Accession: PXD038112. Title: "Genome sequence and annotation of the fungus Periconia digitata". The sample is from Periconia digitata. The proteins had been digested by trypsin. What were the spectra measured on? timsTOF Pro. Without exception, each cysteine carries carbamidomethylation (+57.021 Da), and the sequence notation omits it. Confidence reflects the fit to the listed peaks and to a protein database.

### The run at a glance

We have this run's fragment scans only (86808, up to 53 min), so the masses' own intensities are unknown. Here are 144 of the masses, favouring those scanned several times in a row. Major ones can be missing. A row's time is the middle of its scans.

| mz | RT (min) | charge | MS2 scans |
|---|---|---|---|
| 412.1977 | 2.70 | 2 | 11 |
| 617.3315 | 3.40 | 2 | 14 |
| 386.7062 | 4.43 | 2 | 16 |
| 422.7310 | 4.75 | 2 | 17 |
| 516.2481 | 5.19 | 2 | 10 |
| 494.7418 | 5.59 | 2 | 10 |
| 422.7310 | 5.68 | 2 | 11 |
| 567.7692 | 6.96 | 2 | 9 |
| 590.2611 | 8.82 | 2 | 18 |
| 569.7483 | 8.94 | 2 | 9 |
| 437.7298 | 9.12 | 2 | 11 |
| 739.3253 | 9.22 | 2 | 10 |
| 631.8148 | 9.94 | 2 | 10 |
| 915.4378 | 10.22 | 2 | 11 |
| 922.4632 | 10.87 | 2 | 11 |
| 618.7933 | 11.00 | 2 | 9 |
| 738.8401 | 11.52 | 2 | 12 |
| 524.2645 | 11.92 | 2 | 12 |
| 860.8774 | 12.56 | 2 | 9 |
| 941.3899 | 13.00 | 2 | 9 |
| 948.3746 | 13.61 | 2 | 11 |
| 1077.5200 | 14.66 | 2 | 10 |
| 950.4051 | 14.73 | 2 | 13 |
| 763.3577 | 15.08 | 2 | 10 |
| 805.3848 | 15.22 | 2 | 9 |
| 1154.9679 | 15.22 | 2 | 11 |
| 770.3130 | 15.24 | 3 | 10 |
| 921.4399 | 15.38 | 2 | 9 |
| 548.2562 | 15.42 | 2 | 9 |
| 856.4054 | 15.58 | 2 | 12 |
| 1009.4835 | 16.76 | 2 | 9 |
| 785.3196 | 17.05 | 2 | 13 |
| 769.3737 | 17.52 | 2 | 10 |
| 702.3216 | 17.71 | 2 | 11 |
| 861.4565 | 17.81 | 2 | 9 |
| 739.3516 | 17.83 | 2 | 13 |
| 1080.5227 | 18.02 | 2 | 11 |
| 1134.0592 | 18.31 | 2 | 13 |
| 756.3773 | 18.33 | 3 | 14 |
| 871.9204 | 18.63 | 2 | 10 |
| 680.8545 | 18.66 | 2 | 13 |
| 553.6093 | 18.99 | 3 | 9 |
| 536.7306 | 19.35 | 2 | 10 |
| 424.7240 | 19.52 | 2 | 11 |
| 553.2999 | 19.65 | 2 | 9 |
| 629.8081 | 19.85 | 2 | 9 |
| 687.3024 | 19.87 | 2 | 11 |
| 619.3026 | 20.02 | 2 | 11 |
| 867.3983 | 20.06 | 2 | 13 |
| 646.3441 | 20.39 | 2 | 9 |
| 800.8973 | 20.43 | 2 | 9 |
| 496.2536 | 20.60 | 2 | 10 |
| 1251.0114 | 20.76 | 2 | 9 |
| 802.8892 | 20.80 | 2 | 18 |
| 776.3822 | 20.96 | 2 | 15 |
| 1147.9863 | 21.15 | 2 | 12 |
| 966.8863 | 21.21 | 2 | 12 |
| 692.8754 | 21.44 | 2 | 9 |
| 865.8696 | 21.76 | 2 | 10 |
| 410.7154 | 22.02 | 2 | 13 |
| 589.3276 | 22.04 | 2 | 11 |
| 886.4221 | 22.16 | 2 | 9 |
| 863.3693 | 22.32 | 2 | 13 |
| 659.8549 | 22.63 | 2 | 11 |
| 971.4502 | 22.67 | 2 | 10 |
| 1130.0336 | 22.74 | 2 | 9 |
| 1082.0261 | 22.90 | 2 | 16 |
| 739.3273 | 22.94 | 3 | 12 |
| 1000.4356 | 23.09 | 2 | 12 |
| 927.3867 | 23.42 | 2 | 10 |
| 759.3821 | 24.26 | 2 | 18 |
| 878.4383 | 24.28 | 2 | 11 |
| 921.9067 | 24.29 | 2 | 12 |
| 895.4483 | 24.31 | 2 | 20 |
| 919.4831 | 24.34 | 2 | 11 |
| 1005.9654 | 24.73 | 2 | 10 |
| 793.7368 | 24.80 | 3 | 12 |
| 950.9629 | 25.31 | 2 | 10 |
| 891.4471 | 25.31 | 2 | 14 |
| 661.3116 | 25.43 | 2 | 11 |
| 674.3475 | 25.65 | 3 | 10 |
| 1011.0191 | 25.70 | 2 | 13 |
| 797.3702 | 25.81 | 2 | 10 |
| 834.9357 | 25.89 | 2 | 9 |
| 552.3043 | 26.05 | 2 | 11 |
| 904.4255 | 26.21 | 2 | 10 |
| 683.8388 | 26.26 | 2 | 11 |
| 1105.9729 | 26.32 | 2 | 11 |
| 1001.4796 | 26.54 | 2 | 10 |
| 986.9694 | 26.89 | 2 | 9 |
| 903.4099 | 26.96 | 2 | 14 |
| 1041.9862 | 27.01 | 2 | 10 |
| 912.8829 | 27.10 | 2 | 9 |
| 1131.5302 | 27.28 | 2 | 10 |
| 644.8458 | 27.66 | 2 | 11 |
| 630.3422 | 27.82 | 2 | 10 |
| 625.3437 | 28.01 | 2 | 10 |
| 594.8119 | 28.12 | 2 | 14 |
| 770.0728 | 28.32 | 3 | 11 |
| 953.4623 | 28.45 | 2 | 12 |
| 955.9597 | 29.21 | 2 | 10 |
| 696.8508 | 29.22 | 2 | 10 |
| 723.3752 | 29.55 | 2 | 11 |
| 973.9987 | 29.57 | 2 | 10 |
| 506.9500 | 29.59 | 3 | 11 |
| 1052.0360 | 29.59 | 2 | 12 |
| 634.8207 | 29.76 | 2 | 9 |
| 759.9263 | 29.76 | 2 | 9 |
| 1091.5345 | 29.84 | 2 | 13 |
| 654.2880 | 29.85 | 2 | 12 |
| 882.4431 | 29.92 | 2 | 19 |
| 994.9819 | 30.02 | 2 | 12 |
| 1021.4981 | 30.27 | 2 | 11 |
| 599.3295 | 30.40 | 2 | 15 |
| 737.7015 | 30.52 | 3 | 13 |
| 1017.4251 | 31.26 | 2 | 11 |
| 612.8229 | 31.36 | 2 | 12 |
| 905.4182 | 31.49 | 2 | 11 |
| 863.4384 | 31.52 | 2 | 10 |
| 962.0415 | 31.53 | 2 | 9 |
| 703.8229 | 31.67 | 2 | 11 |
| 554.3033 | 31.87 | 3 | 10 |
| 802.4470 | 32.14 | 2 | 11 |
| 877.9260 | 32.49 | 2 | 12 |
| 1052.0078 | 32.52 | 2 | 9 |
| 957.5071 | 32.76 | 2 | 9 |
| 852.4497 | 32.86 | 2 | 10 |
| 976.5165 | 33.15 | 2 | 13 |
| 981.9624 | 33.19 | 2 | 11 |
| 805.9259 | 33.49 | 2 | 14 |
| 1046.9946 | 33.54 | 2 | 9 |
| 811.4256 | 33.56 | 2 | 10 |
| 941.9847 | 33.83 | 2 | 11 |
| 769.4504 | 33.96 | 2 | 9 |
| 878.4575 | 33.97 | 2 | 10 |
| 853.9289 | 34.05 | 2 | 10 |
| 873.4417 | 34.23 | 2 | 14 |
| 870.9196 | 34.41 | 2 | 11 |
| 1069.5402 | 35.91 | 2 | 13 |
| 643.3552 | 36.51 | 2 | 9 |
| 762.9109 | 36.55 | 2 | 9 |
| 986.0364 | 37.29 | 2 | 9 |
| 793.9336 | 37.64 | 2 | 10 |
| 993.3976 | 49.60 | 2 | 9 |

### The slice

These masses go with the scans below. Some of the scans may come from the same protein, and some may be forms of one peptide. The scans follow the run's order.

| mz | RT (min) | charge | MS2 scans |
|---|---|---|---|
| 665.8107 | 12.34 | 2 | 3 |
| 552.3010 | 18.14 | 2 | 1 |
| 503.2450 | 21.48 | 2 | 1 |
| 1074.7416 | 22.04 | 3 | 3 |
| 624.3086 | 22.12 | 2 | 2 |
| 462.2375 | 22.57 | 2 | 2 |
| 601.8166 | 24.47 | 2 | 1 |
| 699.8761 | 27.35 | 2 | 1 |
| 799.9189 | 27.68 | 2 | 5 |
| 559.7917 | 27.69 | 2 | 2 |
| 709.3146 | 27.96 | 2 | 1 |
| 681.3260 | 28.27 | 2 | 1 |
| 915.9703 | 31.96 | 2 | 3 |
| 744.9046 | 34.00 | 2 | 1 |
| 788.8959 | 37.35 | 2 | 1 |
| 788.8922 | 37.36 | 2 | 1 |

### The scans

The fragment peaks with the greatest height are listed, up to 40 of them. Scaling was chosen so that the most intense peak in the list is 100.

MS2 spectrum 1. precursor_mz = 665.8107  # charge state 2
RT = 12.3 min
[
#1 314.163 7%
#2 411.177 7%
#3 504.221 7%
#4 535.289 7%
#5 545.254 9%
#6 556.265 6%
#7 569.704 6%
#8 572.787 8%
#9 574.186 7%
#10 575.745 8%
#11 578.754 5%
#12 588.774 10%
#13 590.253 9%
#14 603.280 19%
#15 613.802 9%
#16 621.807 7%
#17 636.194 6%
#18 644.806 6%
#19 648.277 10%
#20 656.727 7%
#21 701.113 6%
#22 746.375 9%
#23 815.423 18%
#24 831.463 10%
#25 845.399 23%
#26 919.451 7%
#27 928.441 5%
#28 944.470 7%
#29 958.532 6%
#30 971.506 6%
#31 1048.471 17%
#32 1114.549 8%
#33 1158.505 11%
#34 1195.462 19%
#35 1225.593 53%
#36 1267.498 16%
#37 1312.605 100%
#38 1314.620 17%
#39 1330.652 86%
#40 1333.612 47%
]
Best candidate: QEEVELQGENR
Probability: 70%
Other contenders: something else - 30%
Marked peaks: y5 = 603.280 | y7 = 845.399 | y8 = 944.470

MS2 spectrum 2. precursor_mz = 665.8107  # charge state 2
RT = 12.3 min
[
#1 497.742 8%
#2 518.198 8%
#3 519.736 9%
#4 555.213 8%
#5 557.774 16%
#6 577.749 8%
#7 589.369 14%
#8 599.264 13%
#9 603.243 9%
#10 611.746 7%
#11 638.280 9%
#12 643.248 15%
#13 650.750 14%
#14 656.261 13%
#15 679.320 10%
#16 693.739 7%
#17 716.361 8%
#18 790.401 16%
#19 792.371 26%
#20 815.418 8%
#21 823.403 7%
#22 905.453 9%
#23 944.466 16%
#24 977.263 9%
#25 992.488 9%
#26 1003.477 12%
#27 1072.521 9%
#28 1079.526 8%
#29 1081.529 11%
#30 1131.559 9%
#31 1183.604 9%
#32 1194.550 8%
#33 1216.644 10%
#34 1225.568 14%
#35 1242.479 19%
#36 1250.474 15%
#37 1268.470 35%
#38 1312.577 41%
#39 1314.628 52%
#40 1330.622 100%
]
Best candidate: QEEVELQGENR
Probability: 50%
Other contenders: SYSSINSTESVR isolated at M+1 - 20%; something else - 30%
More than one sequence is compatible with the scan.
Marked peaks for the first candidate: y6 = 716.361 | y8 = 944.466 | precursor = 1330.622

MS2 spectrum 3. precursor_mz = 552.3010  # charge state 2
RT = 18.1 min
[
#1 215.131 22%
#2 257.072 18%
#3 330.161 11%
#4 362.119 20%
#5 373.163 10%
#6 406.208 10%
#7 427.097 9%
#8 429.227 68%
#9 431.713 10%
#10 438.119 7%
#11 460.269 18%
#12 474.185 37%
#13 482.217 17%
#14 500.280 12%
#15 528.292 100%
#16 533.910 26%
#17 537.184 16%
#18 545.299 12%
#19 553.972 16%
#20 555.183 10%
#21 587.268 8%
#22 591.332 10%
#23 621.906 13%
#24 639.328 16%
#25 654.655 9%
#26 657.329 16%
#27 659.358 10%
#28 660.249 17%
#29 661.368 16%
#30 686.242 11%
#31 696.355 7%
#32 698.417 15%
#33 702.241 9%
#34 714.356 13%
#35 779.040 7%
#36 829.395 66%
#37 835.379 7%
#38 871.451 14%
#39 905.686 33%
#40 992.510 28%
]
Best candidate: unassigned

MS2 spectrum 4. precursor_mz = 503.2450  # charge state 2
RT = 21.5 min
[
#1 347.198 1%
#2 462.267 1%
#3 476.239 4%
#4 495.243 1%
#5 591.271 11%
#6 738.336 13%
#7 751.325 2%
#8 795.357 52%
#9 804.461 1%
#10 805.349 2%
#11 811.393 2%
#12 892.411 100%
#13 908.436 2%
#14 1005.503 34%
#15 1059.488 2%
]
Best candidate: LPGFDEATR
Probability: 99%
Other contenders: none close
Marked peaks: y3 = 347.198 | y4 = 476.239 | y5 = 591.271 | y6 = 738.336 | y7 = 795.357 | y8 = 892.411

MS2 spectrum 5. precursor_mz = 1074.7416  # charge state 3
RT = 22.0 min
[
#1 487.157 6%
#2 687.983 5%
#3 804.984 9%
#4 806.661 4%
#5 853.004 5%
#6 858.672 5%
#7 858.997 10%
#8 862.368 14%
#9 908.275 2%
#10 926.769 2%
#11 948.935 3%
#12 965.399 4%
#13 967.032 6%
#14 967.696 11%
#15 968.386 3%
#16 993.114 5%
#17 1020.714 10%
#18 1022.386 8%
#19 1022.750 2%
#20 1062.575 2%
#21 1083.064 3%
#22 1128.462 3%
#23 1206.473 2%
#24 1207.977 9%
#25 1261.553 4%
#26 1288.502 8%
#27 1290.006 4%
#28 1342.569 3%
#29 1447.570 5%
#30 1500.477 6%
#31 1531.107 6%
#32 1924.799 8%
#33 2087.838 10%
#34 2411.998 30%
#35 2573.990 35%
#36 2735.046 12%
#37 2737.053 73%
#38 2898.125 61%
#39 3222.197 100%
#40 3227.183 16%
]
Best candidate: unassigned

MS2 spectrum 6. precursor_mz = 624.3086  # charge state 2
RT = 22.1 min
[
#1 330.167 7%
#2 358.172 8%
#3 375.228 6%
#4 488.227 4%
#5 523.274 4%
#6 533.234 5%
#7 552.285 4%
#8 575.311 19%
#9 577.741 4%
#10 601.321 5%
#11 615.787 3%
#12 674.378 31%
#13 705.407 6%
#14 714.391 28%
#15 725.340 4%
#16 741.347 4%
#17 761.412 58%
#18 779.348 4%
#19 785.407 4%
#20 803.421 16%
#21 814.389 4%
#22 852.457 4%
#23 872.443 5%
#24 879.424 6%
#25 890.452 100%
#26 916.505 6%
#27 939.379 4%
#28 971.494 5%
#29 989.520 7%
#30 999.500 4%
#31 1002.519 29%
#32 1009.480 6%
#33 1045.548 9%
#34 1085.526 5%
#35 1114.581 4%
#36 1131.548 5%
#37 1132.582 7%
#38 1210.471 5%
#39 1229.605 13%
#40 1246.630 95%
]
Best candidate: GSNVESVAESLR
Probability: 99%
Other contenders: none close
Marked peaks: b4 = 358.172 | y10++ = 552.285 | y5 = 575.311 | y6 = 674.378 | y7 = 761.412 | y8-H2O = 872.443 | y8 = 890.452 | y9 = 989.520
Apparently also in the isolation window: ISELENSLAAAK [z=2] - y8 = 803.421 | y9 = 916.505 | y10 = 1045.548 | y11 = 1132.582

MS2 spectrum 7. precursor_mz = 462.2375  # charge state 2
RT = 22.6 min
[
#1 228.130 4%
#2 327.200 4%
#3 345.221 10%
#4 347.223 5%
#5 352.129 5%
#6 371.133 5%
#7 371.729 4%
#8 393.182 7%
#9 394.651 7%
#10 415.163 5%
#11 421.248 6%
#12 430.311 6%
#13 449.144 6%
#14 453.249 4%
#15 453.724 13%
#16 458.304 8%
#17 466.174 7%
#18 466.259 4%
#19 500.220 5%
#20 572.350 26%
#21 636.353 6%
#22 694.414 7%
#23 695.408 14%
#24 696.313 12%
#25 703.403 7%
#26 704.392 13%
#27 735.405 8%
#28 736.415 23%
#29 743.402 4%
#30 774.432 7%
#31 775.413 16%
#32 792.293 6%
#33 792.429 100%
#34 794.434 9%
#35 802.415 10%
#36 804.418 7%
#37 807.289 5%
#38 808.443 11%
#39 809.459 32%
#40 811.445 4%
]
Best candidate: MGYNIGLR
Probability: 99%
Other contenders: none close
Marked peaks: NI internal = 228.130 | y3 = 345.221 | b3 = 352.129 | b4-NH3 = 449.144 | precursor-NH3++ = 453.724 | y4 = 458.304 | b4 = 466.174 | y5 = 572.350 | y6 = 735.405 | y7 = 792.429

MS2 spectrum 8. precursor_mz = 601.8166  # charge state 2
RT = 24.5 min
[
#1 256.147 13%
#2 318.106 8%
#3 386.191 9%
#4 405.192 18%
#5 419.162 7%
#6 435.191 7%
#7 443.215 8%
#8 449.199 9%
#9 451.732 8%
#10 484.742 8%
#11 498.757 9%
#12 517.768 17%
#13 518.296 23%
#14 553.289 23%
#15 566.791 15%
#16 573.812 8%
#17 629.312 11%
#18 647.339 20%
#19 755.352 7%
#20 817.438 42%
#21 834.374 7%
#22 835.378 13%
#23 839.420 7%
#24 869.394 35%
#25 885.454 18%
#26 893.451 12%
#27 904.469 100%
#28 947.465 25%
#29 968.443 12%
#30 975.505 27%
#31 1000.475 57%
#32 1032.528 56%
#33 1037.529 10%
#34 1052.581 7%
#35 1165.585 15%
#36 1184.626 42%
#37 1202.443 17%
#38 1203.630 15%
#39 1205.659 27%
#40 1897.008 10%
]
Best candidate: GIGASGLELETR
Probability: 99%
Other contenders: none close
Marked peaks: y4 = 518.296 | y5 = 647.339 | y7 = 817.438 | y8 = 904.469 | y9 = 975.505 | y10 = 1032.528

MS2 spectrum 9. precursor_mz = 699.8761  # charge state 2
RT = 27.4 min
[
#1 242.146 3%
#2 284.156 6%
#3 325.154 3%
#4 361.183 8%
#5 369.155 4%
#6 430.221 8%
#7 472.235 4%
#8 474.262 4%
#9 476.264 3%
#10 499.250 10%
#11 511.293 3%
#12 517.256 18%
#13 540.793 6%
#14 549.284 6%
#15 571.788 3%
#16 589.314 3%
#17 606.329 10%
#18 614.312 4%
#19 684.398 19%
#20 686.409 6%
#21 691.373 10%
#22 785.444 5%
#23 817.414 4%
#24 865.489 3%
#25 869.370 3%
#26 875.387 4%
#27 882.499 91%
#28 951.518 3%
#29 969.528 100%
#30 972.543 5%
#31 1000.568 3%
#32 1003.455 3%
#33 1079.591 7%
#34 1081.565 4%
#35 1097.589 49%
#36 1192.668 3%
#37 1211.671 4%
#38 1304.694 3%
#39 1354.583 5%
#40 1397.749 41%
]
Best candidate: STIQSPTPLLDAR
Probability: 99%
Other contenders: none close
Marked peaks: IQ internal = 242.146 | b3-H2O = 284.156 | y3 = 361.183 | b4 = 430.221 | y4 = 474.262 | y9-H2O++ = 476.264 | b5-H2O = 499.250 | b5 = 517.256 | b6 = 614.312 | y6 = 684.398 | precursor-NH3++ = 691.373 | y7 = 785.444 | y8 = 882.499 | y9-H2O = 951.518 | y9 = 969.528 | y10-H2O = 1079.591 | y10 = 1097.589 | y11-H2O = 1192.668

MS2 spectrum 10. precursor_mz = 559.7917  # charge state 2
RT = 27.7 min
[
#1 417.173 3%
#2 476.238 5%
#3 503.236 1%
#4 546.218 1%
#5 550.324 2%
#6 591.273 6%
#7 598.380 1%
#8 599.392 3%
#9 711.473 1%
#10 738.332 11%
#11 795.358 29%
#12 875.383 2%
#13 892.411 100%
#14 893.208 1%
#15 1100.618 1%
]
Against scan 4, this peptide measures about 113.09 Da heavier. The peaks in common include scan 4's y4, y5, y6, y7 and y8.
Best candidate: LLPGFDEATR
Probability: 99%
Other contenders: none close
Marked peaks: PGFD internal = 417.173 | y4 = 476.238 | PGFDE internal = 546.218 | y5 = 591.273 | y6 = 738.332 | y7 = 795.358 | y8-NH3 = 875.383 | y8 = 892.411

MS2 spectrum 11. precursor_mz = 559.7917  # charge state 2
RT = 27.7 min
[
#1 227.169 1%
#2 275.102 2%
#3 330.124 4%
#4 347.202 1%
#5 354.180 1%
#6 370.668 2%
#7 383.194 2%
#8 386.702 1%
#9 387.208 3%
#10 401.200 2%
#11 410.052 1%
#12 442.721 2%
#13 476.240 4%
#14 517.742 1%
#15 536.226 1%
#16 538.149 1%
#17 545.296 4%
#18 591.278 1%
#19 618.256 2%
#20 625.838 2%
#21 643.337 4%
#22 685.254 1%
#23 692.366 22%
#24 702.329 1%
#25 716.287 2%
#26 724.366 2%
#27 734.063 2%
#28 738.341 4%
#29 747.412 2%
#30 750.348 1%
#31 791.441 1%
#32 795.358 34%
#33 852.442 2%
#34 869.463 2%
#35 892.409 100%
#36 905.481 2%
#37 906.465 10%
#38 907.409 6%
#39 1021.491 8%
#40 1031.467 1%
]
The same precursor as scan 10 and at about the same time. Shared peaks include that scan's y4, y5, y6, y7 and y8.
Best candidate: LLPGFDEATR
Probability: 99%
Other contenders: none close
Marked peaks: y3 = 347.202 | y4 = 476.240 | y5 = 591.278 | b6 = 643.337 | y6 = 738.341 | y7 = 795.358 | y8 = 892.409

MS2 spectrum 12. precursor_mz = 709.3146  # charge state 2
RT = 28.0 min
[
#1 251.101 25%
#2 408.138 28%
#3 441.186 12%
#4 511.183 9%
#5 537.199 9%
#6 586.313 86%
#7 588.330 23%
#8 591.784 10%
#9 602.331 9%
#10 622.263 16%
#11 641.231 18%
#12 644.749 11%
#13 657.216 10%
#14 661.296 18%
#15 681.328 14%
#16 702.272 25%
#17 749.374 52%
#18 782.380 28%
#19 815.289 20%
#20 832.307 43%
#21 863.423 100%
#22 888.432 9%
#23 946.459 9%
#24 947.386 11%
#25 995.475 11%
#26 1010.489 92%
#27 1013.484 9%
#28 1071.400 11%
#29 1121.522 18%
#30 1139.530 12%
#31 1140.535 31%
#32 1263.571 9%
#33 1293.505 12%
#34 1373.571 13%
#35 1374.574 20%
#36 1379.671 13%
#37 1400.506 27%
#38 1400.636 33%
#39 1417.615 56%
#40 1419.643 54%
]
Best candidate: DYEFNYPEVNK
Probability: 99%
Other contenders: none close
Marked peaks: a2 = 251.101 | b3 = 408.138 | b4-H2O = 537.199 | y5 = 586.313 | y6 = 749.374 | b6-NH3 = 815.289 | b6 = 832.307 | y7 = 863.423 | y8 = 1010.489 | y9-H2O = 1121.522 | y9 = 1139.530 | precursor = 1417.615

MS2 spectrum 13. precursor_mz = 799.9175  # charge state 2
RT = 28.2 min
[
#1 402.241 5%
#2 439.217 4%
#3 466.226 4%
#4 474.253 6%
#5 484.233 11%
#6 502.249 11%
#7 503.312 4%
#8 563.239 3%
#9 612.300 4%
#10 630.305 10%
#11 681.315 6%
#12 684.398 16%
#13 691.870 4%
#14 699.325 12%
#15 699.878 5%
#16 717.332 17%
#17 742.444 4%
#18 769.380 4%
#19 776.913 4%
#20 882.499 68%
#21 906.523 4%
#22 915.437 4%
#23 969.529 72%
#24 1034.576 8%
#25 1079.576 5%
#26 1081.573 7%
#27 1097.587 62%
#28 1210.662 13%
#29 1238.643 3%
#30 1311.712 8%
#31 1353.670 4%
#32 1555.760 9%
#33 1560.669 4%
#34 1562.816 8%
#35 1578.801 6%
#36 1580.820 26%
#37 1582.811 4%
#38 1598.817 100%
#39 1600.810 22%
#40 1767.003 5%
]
Compared with scan 9, this peptide measures about 200.08 Da heavier. The peaks in common include scan 9's y6, y8, y9 and y10. Moved by the same mass: that scan's b4 to 630.305 (b6 here), b5 to 717.332 (b7 here).
Best candidate: AESTIQSPTPLLDAR
Probability: 99%
Other contenders: none close
Marked peaks: a5 = 474.253 | b5-H2O = 484.233 | b5 = 502.249 | b6-H2O = 612.300 | b6 = 630.305 | y6 = 684.398 | b7-H2O = 699.325 | y13++ = 699.878 | b7 = 717.332 | y8 = 882.499 | b9 = 915.437 | y9 = 969.529 | y10-H2O = 1079.576 | y10 = 1097.587 | y11 = 1210.662 | b12 = 1238.643 | y12 = 1311.712 | b13 = 1353.670 | precursor = 1598.817

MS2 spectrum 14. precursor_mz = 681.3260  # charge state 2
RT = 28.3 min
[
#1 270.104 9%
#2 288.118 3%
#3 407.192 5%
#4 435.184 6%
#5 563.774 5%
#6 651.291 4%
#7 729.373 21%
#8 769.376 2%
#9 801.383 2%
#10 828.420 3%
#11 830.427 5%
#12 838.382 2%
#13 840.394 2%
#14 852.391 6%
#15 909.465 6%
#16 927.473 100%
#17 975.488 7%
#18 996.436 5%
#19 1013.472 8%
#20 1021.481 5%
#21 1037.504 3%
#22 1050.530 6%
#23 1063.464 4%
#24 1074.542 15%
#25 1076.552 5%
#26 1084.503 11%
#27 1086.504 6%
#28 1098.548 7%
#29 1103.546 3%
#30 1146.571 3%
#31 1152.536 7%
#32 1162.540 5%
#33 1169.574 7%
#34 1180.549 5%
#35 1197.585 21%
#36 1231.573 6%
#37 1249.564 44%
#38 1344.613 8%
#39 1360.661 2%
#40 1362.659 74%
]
Best candidate: DTAFPTPQLDEK
Probability: 90%
Other contenders: none close
Marked peaks: b3-H2O = 270.104 | b3 = 288.118 | a4 = 407.192 | b4 = 435.184 | y6 = 729.373 | y7 = 830.427 | y8-H2O = 909.465 | y8 = 927.473 | y9 = 1074.542 | b10 = 1086.504

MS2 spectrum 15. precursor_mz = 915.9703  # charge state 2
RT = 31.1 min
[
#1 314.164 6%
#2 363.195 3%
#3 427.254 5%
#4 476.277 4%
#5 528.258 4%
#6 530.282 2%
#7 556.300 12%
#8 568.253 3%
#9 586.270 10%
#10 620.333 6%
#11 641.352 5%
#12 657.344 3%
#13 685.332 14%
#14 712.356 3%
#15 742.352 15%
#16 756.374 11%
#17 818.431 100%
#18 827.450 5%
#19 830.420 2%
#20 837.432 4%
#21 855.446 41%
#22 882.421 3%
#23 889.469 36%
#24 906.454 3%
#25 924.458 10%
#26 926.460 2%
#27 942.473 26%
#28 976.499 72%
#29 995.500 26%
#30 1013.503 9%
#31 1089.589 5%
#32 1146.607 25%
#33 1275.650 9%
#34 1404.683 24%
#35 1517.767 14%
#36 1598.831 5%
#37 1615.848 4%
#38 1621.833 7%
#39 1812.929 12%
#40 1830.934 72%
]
Best candidate: VDVIEEGLSAPTGSISTR
Probability: 99%
Other contenders: none close
Marked peaks: b3 = 314.164 | y3 = 363.195 | b4 = 427.254 | y4 = 476.277 | b5 = 556.300 | y6 = 620.333 | a6 = 657.344 | b6 = 685.332 | b7 = 742.352 | y8 = 818.431 | a8 = 827.450 | b8-H2O = 837.432 | b8 = 855.446 | y9 = 889.469 | b9-H2O = 924.458 | b9 = 942.473 | y10 = 976.499 | b10-H2O = 995.500 | b10 = 1013.503 | y11 = 1089.589 | y12 = 1146.607 | y13 = 1275.650 | y14 = 1404.683 | y15 = 1517.767 | y16-H2O = 1598.831 | precursor = 1830.934

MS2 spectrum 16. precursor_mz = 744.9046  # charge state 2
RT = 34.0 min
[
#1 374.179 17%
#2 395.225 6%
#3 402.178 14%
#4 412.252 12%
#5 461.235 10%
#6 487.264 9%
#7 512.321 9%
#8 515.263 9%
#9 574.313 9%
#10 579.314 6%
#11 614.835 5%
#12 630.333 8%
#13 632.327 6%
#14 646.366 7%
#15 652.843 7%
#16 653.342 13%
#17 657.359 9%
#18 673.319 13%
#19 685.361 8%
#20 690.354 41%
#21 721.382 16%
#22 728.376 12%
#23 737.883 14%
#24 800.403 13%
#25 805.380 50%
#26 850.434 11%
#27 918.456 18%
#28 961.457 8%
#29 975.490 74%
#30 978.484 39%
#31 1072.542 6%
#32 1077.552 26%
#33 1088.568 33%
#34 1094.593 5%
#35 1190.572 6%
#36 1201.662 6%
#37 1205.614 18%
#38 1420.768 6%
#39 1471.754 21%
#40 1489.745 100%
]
Best candidate: ALVQVQEFLEANK
Probability: 99%
Other contenders: none close
Marked peaks: b4-NH3 = 395.225 | b4 = 412.252 | y4 = 461.235 | y5 = 574.313 | y11++ = 652.843 | y6 = 721.382 | y7 = 850.434 | y8-NH3 = 961.457 | y8 = 978.484 | y9 = 1077.552 | y10 = 1205.614
Apparently also in the isolation window: ACGLLGIDPNNFAK [z=2] - b4 = 402.178 | b5 = 515.263 | y6 = 690.354 | y7 = 805.380 | y9 = 975.490 | y10 = 1088.568

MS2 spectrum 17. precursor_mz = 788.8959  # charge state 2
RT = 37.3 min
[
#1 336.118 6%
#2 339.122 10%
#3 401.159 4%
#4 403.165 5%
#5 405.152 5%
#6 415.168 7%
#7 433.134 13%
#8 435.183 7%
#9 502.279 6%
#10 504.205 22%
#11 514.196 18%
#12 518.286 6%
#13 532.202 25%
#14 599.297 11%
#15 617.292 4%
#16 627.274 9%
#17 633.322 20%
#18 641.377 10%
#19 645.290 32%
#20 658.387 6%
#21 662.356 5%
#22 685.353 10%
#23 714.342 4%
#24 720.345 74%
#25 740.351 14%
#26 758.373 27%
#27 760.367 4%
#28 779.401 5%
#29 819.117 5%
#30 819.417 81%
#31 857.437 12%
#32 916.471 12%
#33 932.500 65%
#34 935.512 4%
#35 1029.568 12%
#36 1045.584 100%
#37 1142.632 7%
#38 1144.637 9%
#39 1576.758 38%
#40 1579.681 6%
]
Best candidate: EGDMVLLVSDTLER
Probability: 99%
Other contenders: none close
Marked peaks: GDMV internal = 403.165 | b4 = 433.134 | a5 = 504.205 | b5-H2O = 514.196 | y4 = 518.286 | b5 = 532.202 | a6 = 617.292 | b6-H2O = 627.274 | y5 = 633.322 | b6 = 645.290 | y6 = 720.345 | b7-H2O = 740.351 | b7 = 758.373 | y7 = 819.417 | b8 = 857.437 | y8 = 932.500 | y9 = 1045.584 | y10 = 1144.637

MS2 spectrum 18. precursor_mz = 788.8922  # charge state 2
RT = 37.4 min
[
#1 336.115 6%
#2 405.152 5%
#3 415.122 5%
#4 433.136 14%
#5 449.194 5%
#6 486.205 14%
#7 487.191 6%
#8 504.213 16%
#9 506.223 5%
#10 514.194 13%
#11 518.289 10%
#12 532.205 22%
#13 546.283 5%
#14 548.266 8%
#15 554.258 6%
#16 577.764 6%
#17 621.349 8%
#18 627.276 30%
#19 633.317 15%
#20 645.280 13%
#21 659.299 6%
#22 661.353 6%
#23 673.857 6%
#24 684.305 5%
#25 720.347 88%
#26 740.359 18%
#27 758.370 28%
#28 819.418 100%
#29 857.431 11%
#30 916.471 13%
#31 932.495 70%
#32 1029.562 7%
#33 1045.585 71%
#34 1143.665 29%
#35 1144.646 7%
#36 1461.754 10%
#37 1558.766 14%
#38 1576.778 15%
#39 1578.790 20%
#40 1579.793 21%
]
The same precursor as scan 17 and at about the same time. Shared peaks include that scan's b8, y4, y5, y6, y7, y8, y9 and y10.
Best candidate: EGDMVLLVSDTLER
Probability: 99%
Other contenders: none close
Marked peaks: b4-H2O = 415.122 | b4 = 433.136 | b5-H2O = 514.194 | y4 = 518.289 | b5 = 532.205 | b6-H2O = 627.276 | y5 = 633.317 | b6 = 645.280 | y6 = 720.347 | b7-H2O = 740.359 | b7 = 758.370 | y7 = 819.418 | b8 = 857.431 | y8 = 932.495 | y9 = 1045.585 | y10 = 1144.646 | precursor = 1576.778

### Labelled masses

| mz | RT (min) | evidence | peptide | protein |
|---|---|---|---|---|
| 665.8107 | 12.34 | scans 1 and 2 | QEEVELQGENR (uncertain) | Uncharacterized protein (A0A9W4UML5), if the peptide is right |
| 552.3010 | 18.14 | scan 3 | unknown | - |
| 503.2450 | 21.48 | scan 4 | LPGFDEATR | Fe2OG dioxygenase domain-containing protein (A0A9W4UWM7) |
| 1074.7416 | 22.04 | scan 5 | unknown | - |
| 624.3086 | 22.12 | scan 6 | GSNVESVAESLR | Uncharacterized protein (A0A9W4UML5) |
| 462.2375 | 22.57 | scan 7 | MGYNIGLR | Trafficking protein particle complex subunit BET3 (A0A9W4UQQ8) |
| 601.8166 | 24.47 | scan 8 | GIGASGLELETR | Fe2OG dioxygenase domain-containing protein (A0A9W4UWM7) |
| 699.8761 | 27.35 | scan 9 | STIQSPTPLLDAR | Fe2OG dioxygenase domain-containing protein (A0A9W4UWM7) |
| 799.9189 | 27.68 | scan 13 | AESTIQSPTPLLDAR | Fe2OG dioxygenase domain-containing protein (A0A9W4UWM7) |
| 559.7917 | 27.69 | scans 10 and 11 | LLPGFDEATR | Fe2OG dioxygenase domain-containing protein (A0A9W4UWM7) |
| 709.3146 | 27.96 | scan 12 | DYEFNYPEVNK | Trafficking protein particle complex subunit BET3 (A0A9W4UQQ8) |
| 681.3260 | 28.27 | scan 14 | DTAFPTPQLDEK | Fe2OG dioxygenase domain-containing protein (A0A9W4UWM7) |
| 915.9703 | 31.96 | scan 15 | VDVIEEGLSAPTGSISTR | Fe2OG dioxygenase domain-containing protein (A0A9W4UWM7) |
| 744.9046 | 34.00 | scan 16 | ALVQVQEFLEANK | Uncharacterized protein (A0A9W4UML5) |
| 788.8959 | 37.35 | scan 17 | EGDMVLLVSDTLER | Fe2OG dioxygenase domain-containing protein (A0A9W4UWM7) |
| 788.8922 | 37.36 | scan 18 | EGDMVLLVSDTLER | Fe2OG dioxygenase domain-containing protein (A0A9W4UWM7) |

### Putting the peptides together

- Scans 4, 8, 9, 10, 11, 13, 14, 15, 17 and 18: 8 peptides of Fe2OG dioxygenase domain-containing protein (PDIGIT_LOCUS15265, A0A9W4UWM7). These scans cover residues 136-150, 160-181, 195-212, 274-285 and 300-313 of its 396 residues.
- Scans 6 and 16: 2 peptides of Uncharacterized protein (PDIGIT_LOCUS10539, A0A9W4UML5). These scans cover residues 695-707 and 811-822 of its 1360 residues. Scans 1 and 2 may belong here too.
- Scans 7 and 12: 2 peptides of Trafficking protein particle complex subunit BET3 (PDIGIT_LOCUS12882, A0A9W4UQQ8). These scans cover residues 40-50 and 55-62 of its 191 residues.